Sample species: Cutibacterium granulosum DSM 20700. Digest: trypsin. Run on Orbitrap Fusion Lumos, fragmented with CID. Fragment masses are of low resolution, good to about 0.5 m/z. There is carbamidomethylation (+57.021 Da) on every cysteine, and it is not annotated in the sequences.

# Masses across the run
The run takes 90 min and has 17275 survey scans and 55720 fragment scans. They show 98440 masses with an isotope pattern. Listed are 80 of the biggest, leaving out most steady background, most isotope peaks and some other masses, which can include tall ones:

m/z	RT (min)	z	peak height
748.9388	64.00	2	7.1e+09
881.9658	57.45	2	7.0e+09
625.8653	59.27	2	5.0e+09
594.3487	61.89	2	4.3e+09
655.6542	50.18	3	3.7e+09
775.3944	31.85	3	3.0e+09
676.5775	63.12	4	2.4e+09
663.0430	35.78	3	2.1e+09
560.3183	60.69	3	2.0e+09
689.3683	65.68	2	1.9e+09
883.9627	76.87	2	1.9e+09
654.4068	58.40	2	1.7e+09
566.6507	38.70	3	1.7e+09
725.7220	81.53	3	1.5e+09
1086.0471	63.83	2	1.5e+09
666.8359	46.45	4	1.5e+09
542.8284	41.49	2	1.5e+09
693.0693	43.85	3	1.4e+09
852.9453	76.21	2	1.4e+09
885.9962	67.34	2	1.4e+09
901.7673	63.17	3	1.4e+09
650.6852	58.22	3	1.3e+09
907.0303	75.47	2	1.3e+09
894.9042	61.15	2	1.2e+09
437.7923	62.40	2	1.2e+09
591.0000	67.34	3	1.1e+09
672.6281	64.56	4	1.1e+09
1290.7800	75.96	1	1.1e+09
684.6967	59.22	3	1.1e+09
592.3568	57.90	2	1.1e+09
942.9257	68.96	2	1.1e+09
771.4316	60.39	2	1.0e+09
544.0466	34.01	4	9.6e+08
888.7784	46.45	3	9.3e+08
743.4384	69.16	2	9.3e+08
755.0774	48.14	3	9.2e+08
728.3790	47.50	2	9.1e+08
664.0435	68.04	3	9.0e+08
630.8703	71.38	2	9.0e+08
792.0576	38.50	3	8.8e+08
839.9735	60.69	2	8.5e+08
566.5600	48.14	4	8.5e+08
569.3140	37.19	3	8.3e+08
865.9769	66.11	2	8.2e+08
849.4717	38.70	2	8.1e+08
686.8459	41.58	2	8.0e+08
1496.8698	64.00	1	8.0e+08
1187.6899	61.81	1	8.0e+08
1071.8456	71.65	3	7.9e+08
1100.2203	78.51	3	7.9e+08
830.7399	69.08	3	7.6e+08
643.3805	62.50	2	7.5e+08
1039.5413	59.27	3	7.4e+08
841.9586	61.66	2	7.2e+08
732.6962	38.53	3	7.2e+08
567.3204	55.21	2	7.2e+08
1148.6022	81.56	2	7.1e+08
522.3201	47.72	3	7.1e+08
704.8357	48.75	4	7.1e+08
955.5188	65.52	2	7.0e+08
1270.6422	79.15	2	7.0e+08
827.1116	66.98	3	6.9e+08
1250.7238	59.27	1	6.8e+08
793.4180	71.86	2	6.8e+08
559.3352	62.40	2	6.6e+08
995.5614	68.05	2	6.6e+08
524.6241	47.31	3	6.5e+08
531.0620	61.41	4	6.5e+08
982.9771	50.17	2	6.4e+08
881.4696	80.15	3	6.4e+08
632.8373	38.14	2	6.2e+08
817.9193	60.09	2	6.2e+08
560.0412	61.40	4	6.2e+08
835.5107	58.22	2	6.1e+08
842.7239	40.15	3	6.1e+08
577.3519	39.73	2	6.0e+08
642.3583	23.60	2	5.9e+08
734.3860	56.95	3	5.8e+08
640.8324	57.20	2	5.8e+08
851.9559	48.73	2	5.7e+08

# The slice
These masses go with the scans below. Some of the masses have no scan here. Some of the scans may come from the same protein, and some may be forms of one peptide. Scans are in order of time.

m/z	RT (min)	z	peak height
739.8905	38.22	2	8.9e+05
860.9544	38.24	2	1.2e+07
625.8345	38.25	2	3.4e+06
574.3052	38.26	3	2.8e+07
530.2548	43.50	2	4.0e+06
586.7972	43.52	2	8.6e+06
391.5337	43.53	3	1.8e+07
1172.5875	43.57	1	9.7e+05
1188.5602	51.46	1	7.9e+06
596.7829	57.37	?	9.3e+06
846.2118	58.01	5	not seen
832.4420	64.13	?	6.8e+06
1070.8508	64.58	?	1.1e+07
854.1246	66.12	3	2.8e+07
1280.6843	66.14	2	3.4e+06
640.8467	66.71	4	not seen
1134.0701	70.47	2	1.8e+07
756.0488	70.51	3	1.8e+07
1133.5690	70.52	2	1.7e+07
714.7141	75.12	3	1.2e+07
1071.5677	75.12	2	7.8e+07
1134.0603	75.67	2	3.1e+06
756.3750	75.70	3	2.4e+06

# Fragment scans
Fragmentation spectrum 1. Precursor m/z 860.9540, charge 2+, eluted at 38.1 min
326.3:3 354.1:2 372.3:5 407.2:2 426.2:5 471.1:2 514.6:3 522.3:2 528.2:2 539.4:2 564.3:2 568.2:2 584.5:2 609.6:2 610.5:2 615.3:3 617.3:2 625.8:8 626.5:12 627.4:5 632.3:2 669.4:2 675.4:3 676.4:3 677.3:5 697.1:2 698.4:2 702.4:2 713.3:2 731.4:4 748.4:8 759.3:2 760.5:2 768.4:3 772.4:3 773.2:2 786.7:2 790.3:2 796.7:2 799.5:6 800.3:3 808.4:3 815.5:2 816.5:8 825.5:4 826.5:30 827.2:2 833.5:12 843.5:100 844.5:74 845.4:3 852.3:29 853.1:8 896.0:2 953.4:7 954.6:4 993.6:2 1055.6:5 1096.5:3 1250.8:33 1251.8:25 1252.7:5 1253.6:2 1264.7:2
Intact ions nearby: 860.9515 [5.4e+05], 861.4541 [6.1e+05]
Interpreted peaks: y3 +HNR (426.2); y4 +L (539.4); y5 +S (626.5); y9 (953.4); y12 +PVT (1250.8); y13(2+) +V (675.4); y15(2+) +LE (796.7); b3 +ELE (372.3); b7 (768.4); b8 +G (825.5); b3-H2O (354.1); precursor-H2O(2+) (852.3); y5 isotope (627.4); y12 isotope (1251.8)
Hits:
1) ELEVPVTGGNVSLHNR [99%]
Source protein: Phosphoribosylformylglycinamidine synthase subunit PurL (purL, A0A9X5R4J5)

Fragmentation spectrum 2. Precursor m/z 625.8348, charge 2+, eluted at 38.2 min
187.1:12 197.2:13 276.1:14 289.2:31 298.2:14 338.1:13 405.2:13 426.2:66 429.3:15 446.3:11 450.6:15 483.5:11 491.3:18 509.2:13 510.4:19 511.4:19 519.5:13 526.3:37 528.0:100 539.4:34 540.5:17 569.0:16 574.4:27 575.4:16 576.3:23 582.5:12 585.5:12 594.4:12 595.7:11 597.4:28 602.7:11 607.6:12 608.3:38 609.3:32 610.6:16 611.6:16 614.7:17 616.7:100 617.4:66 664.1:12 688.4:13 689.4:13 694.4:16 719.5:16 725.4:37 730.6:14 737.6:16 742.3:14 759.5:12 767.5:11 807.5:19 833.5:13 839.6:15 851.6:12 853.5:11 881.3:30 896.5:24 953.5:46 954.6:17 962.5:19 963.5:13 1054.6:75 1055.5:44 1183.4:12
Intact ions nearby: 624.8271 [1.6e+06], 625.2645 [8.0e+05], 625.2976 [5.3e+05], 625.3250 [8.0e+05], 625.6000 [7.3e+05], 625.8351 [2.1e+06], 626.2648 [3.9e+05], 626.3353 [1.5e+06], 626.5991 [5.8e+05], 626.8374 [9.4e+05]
Against scan 1, the neutral mass is about 470.24 Da lighter. The two peak together, so the shorter may have broken off the longer in the ion source. The peaks in common include that scan's y3, y4 and y9. Moved by the same mass: scan 1's b7 to 298.2 (b3 here).
Interpreted peaks: y2 +NR (289.2); y3 +H (426.2); y4 +L (539.4); y6 +VS (725.4); y7 +N (839.6); y8 +G (896.5); y9 +G (953.5); y10 +T (1054.6); y10(2+) (528.0); b2 +PV (197.2); b3 +T (298.2); b6 +GGN (526.3); b10 (962.5); b6-NH3 (509.2); b8-H2O (694.4); b9-H2O (807.5); a7 (597.4); b7-NH3 or y5-H2O (608.3); precursor-H2O(2+) (616.7); y9 isotope (954.6); b10 isotope (963.5); y10 isotope (1055.5)
Hits:
1) PVTGGNVSLHNR [99%]
Source protein: Phosphoribosylformylglycinamidine synthase subunit PurL (purL, A0A9X5R4J5)

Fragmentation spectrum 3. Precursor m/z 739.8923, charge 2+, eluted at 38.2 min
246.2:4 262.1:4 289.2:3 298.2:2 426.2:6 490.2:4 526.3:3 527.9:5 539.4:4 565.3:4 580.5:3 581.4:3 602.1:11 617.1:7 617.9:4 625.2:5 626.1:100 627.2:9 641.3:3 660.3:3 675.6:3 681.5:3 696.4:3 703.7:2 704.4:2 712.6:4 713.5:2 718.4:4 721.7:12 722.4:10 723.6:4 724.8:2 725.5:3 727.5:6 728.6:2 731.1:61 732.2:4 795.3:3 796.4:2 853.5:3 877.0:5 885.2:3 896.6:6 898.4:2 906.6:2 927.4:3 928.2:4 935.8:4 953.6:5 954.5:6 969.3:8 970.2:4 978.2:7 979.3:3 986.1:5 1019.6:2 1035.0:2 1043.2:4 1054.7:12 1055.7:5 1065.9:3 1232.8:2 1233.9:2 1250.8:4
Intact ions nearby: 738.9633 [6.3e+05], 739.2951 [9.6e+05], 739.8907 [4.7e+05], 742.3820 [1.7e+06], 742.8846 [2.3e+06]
Relative to scan 2, this peptide measures about 228.12 Da heavier. The two peak together, so the shorter may have broken off the longer in the ion source. Recurring here: that scan's y2, y4, y6, y8, y9 and y10. Moved by the same mass: that scan's b3 to 526.3 (b5 here).
Interpreted peaks: y2 +NR (289.2); y4 +LH (539.4); y6 +VS (725.5); y8 +GN (896.6); y9 +G (953.6); y10 +T (1054.7); y12 +PV (1250.8); y12(2+) (626.1); b5 (526.3); b9 (853.5); y12-H2O (1232.8); b6-H2O (565.3); precursor-H2O(2+) (731.1); y10 isotope (1055.7); y12-H2O isotope (1233.9)
Hits:
1) EVPVTGGNVSLHNR [99%]
Source protein: Phosphoribosylformylglycinamidine synthase subunit PurL (purL, A0A9X5R4J5)

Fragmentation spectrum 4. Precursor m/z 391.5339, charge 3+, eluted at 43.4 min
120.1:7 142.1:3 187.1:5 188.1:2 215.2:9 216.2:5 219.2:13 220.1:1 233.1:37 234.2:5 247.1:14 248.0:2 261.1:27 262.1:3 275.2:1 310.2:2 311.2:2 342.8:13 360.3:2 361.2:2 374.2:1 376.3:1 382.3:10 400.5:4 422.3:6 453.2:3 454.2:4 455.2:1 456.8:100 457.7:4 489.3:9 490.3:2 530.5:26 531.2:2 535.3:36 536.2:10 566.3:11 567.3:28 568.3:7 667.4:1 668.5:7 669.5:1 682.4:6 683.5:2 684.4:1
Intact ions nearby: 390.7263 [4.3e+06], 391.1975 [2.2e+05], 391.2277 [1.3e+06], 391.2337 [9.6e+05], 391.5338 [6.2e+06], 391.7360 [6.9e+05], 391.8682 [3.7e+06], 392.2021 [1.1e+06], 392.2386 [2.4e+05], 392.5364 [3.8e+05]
Interpreted peaks: y3 +GER (361.2); y5(2+) +WH (342.8); y6(2+) +D (400.5); y7(2+) +I (456.8); y8(2+) +F (530.5); b2 +LF (261.1); b4 +ID (489.3); a2 (233.1); imm(F) (120.1); b4 isotope (490.3)
Hits:
1) LFIDWHGER [99%]
Source protein: Phosphoribosylformylglycinamidine synthase subunit PurL (purL, A0A9X5R4J5)

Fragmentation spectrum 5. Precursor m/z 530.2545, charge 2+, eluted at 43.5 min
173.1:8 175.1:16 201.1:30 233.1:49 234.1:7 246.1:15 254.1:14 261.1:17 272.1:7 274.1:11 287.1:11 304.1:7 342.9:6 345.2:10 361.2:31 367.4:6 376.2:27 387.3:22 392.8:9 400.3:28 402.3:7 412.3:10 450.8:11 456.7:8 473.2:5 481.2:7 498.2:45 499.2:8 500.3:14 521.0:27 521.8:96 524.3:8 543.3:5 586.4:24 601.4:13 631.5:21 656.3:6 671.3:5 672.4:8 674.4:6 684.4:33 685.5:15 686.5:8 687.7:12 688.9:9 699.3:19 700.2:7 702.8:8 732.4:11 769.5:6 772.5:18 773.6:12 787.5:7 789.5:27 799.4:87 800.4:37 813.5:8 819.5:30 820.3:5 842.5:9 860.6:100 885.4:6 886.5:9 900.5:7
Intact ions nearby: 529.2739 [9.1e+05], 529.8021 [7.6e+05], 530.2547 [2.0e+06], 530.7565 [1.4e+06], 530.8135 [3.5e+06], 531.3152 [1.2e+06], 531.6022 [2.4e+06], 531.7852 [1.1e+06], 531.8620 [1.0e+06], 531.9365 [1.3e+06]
Against scan 4, this peptide measures about 113.09 Da lighter. The two peak together, so the shorter may have broken off the longer in the ion source. Recurring here: that scan's y3, y6(2+) and y7(2+). Moved by the same mass: scan 4's b4 to 376.2 (b3 here).
Interpreted peaks: y1 +R (175.1); y2 +E (304.1); y3 +G (361.2); y4 +H (498.2); y5 +W (684.4); y6 +D (799.4); y6(2+) (400.3); y7(2+) +I (456.7); b2 +FI (261.1); b3 +D (376.2); b5 +WH (699.3); b7 +GE (885.4); y2-NH3 (287.1); y4-NH3 (481.2); a2 (233.1); a5 (671.3); y4 isotope (499.2); y5 isotope (685.5); b5 isotope (700.2); y6 isotope (800.4)
Hits:
1) FIDWHGER [99%]
Source protein: Phosphoribosylformylglycinamidine synthase subunit PurL (purL, A0A9X5R4J5)

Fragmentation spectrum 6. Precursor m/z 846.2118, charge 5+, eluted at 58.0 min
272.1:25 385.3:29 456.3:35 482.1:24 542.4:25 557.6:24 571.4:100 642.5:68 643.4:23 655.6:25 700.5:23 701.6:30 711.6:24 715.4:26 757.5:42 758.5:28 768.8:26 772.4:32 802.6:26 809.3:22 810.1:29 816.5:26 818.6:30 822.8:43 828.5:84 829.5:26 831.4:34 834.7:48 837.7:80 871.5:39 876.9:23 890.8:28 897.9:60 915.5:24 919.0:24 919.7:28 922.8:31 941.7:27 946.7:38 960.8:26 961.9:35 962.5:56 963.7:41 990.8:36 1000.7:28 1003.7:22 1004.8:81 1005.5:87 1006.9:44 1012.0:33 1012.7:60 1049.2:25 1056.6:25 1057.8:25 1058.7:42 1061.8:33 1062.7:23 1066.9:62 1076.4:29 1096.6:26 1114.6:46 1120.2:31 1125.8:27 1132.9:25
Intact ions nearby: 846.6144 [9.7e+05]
Interpreted peaks: y2 +PR (272.1); y3 +L (385.3); y4 +A (456.3); y5 +N(deam) (571.4); y6 +A (642.5); y7 +D (757.5); y8 +N (871.5); y10 +NA (1056.6); y21(2+) (1132.9); b5 (542.4); y6 isotope (643.4)
Hits:
1) IVDVDPHTVAHDGPELHMPTARPDWIDGVNANDAN(deam)ALPR [85%]
Source protein: Phosphoribosylformylglycinamidine synthase subunit PurL (purL, A0A9X5R4J5)

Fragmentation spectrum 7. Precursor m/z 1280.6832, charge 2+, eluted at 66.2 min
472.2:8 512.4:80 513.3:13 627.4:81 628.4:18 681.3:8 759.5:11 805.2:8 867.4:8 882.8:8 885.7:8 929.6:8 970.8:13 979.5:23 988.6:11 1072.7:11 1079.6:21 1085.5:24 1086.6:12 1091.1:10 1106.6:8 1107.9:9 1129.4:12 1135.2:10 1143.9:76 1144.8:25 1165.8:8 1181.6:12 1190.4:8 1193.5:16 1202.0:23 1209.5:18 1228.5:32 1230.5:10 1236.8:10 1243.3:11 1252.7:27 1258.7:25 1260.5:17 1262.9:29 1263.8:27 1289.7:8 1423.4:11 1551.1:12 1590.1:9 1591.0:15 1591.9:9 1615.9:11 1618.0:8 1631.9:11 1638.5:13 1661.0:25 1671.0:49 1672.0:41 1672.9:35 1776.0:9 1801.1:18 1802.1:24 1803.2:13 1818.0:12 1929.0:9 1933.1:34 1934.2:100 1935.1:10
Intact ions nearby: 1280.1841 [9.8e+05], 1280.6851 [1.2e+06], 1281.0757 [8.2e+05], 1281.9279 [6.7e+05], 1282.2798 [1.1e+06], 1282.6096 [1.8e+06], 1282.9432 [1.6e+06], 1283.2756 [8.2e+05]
Interpreted peaks: y4 (512.4); y5 +D (627.4); y15 (1590.1); y17 +PN (1801.1); y21(2+) (1143.9); b7 (759.5); b18 (1818.0); b19 +D (1933.1); y10-H2O (1106.6); y13-H2O(2+) (681.3); b5-H2O (472.2); y4 isotope (513.3); y5 isotope (628.4); y17 isotope (1802.1)
Hits:
1) TGDESIRPNPLVGVLGVIDDVHTR isolated at M+1 [85%]
Source protein: Phosphoribosylformylglycinamidine synthase subunit PurL (purL, A0A9X5R4J5)

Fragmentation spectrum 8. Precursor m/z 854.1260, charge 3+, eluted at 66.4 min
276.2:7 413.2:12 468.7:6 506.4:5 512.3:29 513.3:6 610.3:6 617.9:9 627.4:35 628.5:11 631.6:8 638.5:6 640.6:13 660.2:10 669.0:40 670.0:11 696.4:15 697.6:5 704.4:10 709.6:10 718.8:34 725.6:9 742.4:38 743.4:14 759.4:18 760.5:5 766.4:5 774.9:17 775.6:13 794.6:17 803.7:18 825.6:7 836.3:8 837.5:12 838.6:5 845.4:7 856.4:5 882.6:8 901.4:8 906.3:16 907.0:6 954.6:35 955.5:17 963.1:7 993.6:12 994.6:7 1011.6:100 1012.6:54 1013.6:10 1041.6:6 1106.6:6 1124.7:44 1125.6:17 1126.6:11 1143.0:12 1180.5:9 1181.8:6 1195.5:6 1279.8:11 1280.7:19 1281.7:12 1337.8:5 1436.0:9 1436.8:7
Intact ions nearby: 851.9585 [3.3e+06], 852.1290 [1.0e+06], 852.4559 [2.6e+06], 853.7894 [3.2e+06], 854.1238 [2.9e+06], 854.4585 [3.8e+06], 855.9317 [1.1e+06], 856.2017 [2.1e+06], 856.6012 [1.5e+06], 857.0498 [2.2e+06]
Interpreted peaks: y2 +TR (276.2); y3 +H (413.2); y4 +V (512.3); y5 +D (627.4); y6 +D (742.4); y8 +VI (954.6); y9 +G (1011.6); y9(2+) (506.4); y10 +L (1124.7); y12 +GV (1280.7); b7 (759.4); b8 +P (856.4); b11 +NPL (1180.5); b12 +V (1279.8); b12(2+) (640.6); b13(2+) +G (669.0); b14 +V (1436.0); b14(2+) (718.8); b15(2+) +L (774.9); b16(2+) +G (803.7); y5-NH3 (610.3); y7-H2O (837.5); y9-H2O (993.6); y10-H2O (1106.6); b14-H2O(2+) (709.6); b16-H2O(2+) (794.6); y4 isotope (513.3); y5 isotope (628.5); y6 isotope (743.4); b7 isotope (760.5); y7-H2O isotope (838.6); y8 isotope (955.5); y9 isotope (1012.6); y10 isotope (1125.6); y12 isotope (1281.7); b14 isotope (1436.8)
Hits:
1) TGDESIRPNPLVGVLGVIDDVHTR isolated at M+1 [98%]
Source protein: Phosphoribosylformylglycinamidine synthase subunit PurL (purL, A0A9X5R4J5)

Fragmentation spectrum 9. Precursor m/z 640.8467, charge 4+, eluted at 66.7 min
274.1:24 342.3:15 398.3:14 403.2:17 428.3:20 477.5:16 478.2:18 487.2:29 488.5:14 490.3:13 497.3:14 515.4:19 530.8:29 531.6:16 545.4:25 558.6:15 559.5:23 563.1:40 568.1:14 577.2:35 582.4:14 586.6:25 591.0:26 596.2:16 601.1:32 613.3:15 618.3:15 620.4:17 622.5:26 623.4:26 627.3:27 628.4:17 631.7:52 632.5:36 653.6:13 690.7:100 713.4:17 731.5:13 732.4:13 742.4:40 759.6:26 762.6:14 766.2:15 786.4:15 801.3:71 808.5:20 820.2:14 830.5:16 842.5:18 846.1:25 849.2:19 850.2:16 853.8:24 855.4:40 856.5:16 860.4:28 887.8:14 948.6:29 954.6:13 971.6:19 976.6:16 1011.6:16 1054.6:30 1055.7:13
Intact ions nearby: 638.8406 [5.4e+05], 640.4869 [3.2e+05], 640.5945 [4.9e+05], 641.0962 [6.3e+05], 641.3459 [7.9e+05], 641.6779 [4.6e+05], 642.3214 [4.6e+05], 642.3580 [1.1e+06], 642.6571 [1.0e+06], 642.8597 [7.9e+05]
Interpreted peaks: y5 (627.3); y6 +D (742.4); y7 +I (855.4); y8 +V (954.6); y9 +G (1011.6); y17(3+) (601.1); y22(3+) (801.3); b3 +TGD (274.1); b4 +E (403.2); b5 +S (490.3); b11(2+) (591.0); y13(2+) or y19(3+) (690.7)
Hits:
1) TGDESIRPNPLVGVLGVIDDVHTR isolated at M+1 [95%]
2) TGDESIRPN(deam)PLVGVLGVIDDVHTR [5%]
Deamidation and a 13C precursor both add about 1 Da.
Source protein: Phosphoribosylformylglycinamidine synthase subunit PurL (purL, A0A9X5R4J5)

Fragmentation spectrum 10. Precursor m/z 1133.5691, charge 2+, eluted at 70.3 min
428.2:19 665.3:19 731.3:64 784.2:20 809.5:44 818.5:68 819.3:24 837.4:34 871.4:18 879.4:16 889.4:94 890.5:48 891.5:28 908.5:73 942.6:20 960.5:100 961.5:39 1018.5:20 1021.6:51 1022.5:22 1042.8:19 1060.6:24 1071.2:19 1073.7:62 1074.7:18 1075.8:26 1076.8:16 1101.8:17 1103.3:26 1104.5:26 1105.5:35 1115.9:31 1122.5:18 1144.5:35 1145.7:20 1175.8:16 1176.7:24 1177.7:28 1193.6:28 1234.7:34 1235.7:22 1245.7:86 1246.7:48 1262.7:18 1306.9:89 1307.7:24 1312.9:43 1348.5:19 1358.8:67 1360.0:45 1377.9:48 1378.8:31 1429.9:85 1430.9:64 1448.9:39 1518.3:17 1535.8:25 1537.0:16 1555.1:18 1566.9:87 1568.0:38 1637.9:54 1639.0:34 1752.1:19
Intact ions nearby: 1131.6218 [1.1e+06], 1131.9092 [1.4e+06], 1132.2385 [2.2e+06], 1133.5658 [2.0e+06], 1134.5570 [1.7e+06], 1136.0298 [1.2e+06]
Interpreted peaks: y6 (731.3); y7 +S (818.5); y8 +A (889.4); y9 +A (960.5); y10 +L (1073.7); y11 +A (1144.5); y12 +T (1245.7); y13 +I (1358.8); y14 +A (1429.9); y15 +H (1566.9); y15(2+) (784.2); y16 +A (1637.9); b9 (837.4); b10 +A (908.5); b11 +I (1021.6); b13 +TA (1193.6); b14 +L (1306.9); b15 +A (1377.9); b16 +A (1448.9); b17 +S (1535.8); y8-H2O (871.4); y9-H2O (942.6); b5-NH3 (428.2); b13-H2O (1175.8); b13-NH3 (1176.7); y7 isotope (819.3); y8 isotope (890.5); y9 isotope (961.5); b11 isotope (1022.5); y10 isotope (1074.7); y11 isotope (1145.7); y12 isotope (1246.7); y13 isotope (1360.0); b15 isotope (1378.8); y14 isotope (1430.9); y15 isotope (1568.0); y16 isotope (1639.0)
Hits:
1) DNSGAAIAHAITALAASPALCDR [99%]
Source protein: Phosphoribosylformylglycinamidine synthase subunit PurL (purL, A0A9X5R4J5)

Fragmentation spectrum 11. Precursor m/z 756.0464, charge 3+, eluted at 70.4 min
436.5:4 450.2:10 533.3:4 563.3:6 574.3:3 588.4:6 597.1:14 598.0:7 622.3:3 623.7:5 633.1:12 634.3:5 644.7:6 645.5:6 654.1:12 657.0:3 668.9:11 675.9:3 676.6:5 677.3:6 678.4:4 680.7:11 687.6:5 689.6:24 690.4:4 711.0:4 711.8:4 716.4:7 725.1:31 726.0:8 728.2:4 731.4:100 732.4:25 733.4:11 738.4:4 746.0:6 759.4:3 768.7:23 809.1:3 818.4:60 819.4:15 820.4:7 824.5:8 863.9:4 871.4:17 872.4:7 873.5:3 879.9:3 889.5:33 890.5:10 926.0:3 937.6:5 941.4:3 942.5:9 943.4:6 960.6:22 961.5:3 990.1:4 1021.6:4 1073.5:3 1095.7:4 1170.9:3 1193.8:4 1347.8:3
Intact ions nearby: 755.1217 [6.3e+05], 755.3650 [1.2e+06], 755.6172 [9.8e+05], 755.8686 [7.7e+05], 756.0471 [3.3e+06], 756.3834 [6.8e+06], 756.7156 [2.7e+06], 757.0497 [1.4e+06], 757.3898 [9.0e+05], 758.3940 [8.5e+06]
The same neutral mass as scan 10, at another charge and at about the same time. The peaks in common include that scan's b11, y6, y7, y8, y9 and y10.
Interpreted peaks: y3 +CDR (450.2); y4 +L (563.3); y6 +PA (731.4); y7 +S (818.4); y8 +A (889.5); y9 +A (960.6); y10 +L (1073.5); b11 (1021.6); b13(2+) +TA (597.1); b14(2+) +L (654.1); b15(2+) +A (689.6); b16(2+) +A (725.1); b17(2+) +S (768.7); y8-H2O (871.4); y9-H2O (942.5); b15-H2O(2+) or b15-NH3(2+) (680.7); y6 isotope (732.4); y8 isotope (890.5); y9-H2O isotope (943.4); y9 isotope (961.5)
Hits:
1) DNSGAAIAHAITALAASPALCDR [90%]
Source protein: Phosphoribosylformylglycinamidine synthase subunit PurL (purL, A0A9X5R4J5)

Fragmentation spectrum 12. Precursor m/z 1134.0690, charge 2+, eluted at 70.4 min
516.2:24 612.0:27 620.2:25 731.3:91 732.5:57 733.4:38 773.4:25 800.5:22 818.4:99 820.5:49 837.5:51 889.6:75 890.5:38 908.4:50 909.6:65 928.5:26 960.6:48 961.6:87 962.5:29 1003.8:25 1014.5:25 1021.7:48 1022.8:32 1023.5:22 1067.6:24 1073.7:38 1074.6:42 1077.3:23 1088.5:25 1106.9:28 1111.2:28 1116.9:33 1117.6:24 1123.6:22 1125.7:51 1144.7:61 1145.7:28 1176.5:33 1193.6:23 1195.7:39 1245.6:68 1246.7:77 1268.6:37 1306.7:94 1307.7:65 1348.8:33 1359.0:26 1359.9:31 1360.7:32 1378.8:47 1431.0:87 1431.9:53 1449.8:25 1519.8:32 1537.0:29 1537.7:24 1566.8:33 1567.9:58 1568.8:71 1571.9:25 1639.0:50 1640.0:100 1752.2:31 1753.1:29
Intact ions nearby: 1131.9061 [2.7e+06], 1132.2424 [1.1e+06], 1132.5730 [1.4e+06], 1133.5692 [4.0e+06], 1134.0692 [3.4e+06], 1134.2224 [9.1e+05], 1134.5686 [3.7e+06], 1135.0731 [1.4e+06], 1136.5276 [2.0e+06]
Interpreted peaks: y6 (731.3); y7 +S (818.4); y8 +A (889.6); y9 +A (960.6); y10 +L (1073.7); y11 +A (1144.7); y12 +T (1245.6); y13 +I (1359.0); y15 +HA (1566.8); b6 (516.2); b9 +IAH (837.5); b10 +A (908.4); b11 +I (1021.7); b13 +TA (1193.6); b14 +L (1306.7); y7-H2O (800.5); b9-NH3 (820.5); b11-H2O (1003.8); y8 isotope (890.5); b11 isotope (1022.8); y11 isotope (1145.7); b14 isotope (1307.7)
Hits:
1) DNSGAAIAHAITALAASPALCDR isolated at M+1 [95%]
Source protein: Phosphoribosylformylglycinamidine synthase subunit PurL (purL, A0A9X5R4J5)

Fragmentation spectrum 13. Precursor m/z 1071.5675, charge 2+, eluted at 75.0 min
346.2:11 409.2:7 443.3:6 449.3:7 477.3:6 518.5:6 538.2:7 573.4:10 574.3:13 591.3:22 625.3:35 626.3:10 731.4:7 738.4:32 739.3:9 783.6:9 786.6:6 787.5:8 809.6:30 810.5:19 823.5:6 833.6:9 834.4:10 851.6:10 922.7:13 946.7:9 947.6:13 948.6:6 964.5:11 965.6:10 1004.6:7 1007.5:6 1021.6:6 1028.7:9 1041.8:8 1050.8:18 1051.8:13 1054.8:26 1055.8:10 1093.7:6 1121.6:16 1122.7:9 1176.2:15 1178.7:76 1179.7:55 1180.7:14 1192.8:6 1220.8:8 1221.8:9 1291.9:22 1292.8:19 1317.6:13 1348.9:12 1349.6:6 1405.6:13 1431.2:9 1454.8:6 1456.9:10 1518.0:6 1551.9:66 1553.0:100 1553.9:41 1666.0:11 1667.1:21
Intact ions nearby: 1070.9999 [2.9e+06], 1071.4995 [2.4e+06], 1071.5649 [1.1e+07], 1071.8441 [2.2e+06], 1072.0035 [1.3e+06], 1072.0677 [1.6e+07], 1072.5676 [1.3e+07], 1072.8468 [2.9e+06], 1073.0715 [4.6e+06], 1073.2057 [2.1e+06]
Interpreted peaks: y3 +AYR (409.2); y4 +E (538.2); y5 +S (625.3); y6 +L (738.4); y7 +A (809.6); y8 +L (922.7); y9 +Q (1050.8); y10 +A (1121.6); y11 +G (1178.7); y12 +L (1291.9); y13 +Y (1454.8); y14 +P (1551.9); y15 +N (1666.0); b4 (477.3); b5 +N (591.3); b7 +PY (851.6); b8 +L (964.5); b9 +G (1021.6); b11 +AQ (1220.8); b14 +LAL (1518.0); b3-H2O (346.2); b5-H2O (573.4); b5-NH3 (574.3); b7-NH3 (834.4); b8-NH3 (947.6); b9-NH3 (1004.6); a4 (449.3); a7 (823.5); a11 (1192.8); b7-H2O or y15(2+) (833.6); b8-H2O or y17(2+) (946.7); y5 isotope (626.3); y6 isotope (739.3); y7 isotope (810.5); b8-NH3 isotope (948.6); y9 isotope (1051.8); y10 isotope (1122.7); y11 isotope (1179.7); y12 isotope (1292.8)
Hits:
1) YSLLNPYLGAQLALSEAYR [99%]
Source protein: Phosphoribosylformylglycinamidine synthase subunit PurL (purL, A0A9X5R4J5)

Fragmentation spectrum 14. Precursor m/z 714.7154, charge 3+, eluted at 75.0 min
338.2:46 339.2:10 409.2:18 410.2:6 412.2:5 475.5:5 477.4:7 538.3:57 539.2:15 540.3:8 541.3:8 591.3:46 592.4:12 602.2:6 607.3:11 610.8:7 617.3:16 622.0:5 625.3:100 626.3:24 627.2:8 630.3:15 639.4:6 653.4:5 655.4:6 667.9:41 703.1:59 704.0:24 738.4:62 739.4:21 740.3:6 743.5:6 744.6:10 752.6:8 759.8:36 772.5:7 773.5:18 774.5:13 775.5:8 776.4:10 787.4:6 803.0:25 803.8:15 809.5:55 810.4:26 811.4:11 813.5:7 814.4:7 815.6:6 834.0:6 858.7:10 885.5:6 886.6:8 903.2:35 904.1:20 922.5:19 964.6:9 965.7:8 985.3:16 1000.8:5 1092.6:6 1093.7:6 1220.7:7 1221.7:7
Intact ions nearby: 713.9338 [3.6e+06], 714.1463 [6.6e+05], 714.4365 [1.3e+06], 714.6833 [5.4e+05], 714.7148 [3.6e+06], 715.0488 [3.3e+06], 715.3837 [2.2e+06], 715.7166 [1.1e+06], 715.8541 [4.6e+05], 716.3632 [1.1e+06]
Same neutral mass as scan 13, at another charge and at about the same time. Recurring here: that scan's b8, b11, y3, y4, y5, y6, y7 and y8.
Interpreted peaks: y2 +YR (338.2); y3 +A (409.2); y4 +E (538.3); y5 +S (625.3); y6 +L (738.4); y7 +A (809.5); y8 +L (922.5); y14(2+) (776.4); b4 (477.4); b5 +N (591.3); b8 +PYL (964.6); b10 +GA (1092.6); b11 +Q (1220.7); b11(2+) (610.8); b13(2+) +LA (703.1); b14(2+) +L (759.8); b15(2+) +S (803.0); b17(2+) +EA (903.2); y5-H2O (607.3); b16-H2O(2+) (858.7); y3 isotope (410.2); y4 isotope (539.2); b5 isotope (592.4); y5 isotope (626.3); y6 isotope (739.4); y7 isotope (810.4); b11 isotope (1221.7)
Hits:
1) YSLLNPYLGAQLALSEAYR [99%]
Source protein: Phosphoribosylformylglycinamidine synthase subunit PurL (purL, A0A9X5R4J5)

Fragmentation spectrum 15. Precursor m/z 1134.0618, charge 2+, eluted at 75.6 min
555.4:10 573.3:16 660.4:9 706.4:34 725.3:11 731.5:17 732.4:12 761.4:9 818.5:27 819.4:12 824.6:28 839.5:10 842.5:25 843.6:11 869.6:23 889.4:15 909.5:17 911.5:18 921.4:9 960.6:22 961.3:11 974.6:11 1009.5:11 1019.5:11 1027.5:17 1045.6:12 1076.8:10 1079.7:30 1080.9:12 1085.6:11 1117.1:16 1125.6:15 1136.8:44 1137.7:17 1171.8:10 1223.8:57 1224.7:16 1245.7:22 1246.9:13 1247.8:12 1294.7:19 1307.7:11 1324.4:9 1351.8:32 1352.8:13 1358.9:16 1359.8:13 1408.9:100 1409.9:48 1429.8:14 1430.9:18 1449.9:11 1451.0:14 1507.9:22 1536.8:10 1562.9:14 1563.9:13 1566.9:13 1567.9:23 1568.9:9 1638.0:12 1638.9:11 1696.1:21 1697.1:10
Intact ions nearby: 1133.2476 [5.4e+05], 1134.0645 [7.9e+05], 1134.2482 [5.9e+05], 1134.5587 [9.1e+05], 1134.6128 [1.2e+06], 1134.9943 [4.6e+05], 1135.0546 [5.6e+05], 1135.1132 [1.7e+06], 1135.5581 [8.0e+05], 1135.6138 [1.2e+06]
Against scan 10, this peptide measures about 0.99 Da heavier. Recurring here: scan 10's y7, y8, y9, y12, y13, y14, y15 and y16.
Interpreted peaks: y6 (731.5); y7 +S (818.5); y8 +A (889.4); y9 +A (960.6); y12 +TAL (1245.7); y13 +I (1358.9); y14 +A (1429.8); y15 +H (1566.9); y16 +A (1638.0); y18(2+) +AI (911.5); y22(2+) (1076.8); b10 (909.5); b14 (1307.7); b16 +AA (1449.9); b17 +S (1536.8); y14-H2O(2+) (706.4); y7 isotope (819.4); y12 isotope (1246.9); y13 isotope (1359.8); y16 isotope (1638.9)
Hits:
1) DN(deam)SGAAIAHAITALAASPALCDR [75%]
Source protein: Phosphoribosylformylglycinamidine synthase subunit PurL (purL, A0A9X5R4J5), if the peptide is right

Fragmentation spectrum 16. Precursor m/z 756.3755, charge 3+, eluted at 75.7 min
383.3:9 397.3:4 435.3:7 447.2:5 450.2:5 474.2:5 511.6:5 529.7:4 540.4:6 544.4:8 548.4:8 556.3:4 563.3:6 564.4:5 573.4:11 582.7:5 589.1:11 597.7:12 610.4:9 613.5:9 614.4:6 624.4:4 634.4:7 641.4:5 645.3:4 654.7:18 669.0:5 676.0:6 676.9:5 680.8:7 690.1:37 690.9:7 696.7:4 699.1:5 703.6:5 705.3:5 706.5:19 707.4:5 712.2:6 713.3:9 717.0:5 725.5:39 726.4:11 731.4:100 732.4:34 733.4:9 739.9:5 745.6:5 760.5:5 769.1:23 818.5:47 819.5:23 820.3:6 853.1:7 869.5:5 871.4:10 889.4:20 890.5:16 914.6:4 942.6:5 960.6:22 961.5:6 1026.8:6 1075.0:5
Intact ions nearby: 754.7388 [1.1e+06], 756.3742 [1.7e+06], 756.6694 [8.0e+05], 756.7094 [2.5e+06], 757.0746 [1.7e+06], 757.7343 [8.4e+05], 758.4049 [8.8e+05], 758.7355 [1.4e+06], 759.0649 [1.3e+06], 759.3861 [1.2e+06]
Relative to scan 10, this peptide measures about 0.98 Da heavier. Recurring here: scan 10's y6, y7, y8 and y9.
Interpreted peaks: y3 +CDR (450.2); y4 +L (563.3); y5 +A (634.4); y6 +P (731.4); y7 +S (818.5); y8 +A (889.4); y9 +A (960.6); b13(2+) (597.7); b14(2+) +L (654.7); b15(2+) +A (690.1); b16(2+) +A (725.5); b17(2+) +S (769.1); b19(2+) +PA (853.1); y6-H2O (713.3); y8-H2O (871.4); y9-H2O (942.6); y14-H2O(2+) (706.5); b7-NH3 (613.5); b13-H2O(2+) (589.1); y6 isotope (732.4); y9 isotope (961.5)
Hits:
1) DN(deam)SGAAIAHAITALAASPALCDR [80%]
Source protein: Phosphoribosylformylglycinamidine synthase subunit PurL (purL, A0A9X5R4J5), if the peptide is right

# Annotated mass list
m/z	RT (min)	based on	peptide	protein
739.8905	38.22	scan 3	EVPVTGGNVSLHNR	purL
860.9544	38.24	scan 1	ELEVPVTGGNVSLHNR	purL
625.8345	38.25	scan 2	PVTGGNVSLHNR	purL
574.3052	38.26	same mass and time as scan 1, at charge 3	ELEVPVTGGNVSLHNR	purL
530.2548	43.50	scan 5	FIDWHGER	purL
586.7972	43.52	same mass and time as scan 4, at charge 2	LFIDWHGER	purL
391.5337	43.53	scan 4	LFIDWHGER	purL
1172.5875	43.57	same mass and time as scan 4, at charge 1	LFIDWHGER	purL
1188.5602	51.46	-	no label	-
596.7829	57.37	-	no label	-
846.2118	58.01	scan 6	IVDVDPHTVAHDGPELHMPTARPDWIDGVNANDAN(deam)ALPR	purL
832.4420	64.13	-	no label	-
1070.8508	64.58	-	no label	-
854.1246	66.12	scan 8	TGDESIRPNPLVGVLGVIDDVHTR isolated at M+1	purL
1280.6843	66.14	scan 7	TGDESIRPNPLVGVLGVIDDVHTR isolated at M+1	purL
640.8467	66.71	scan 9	TGDESIRPNPLVGVLGVIDDVHTR isolated at M+1	purL
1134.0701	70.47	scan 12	DNSGAAIAHAITALAASPALCDR isolated at M+1	purL
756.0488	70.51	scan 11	DNSGAAIAHAITALAASPALCDR	purL
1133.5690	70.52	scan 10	DNSGAAIAHAITALAASPALCDR	purL
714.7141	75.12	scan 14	YSLLNPYLGAQLALSEAYR	purL
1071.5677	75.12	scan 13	YSLLNPYLGAQLALSEAYR	purL
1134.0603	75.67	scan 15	DN(deam)SGAAIAHAITALAASPALCDR (uncertain)	purL, if the peptide is right
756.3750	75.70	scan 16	DN(deam)SGAAIAHAITALAASPALCDR (uncertain)	purL, if the peptide is right

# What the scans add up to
- Scans 1, 2, 3, 4, 5, 6, 7, 8, 9, 10, 11, 12, 13 and 14: 9 peptides of Phosphoribosylformylglycinamidine synthase subunit PurL (purL, A0A9X5R4J5). These scans cover residues 363-433, 479-497 and 540-579 of its 751 residues. Scans 15 and 16 may belong here too.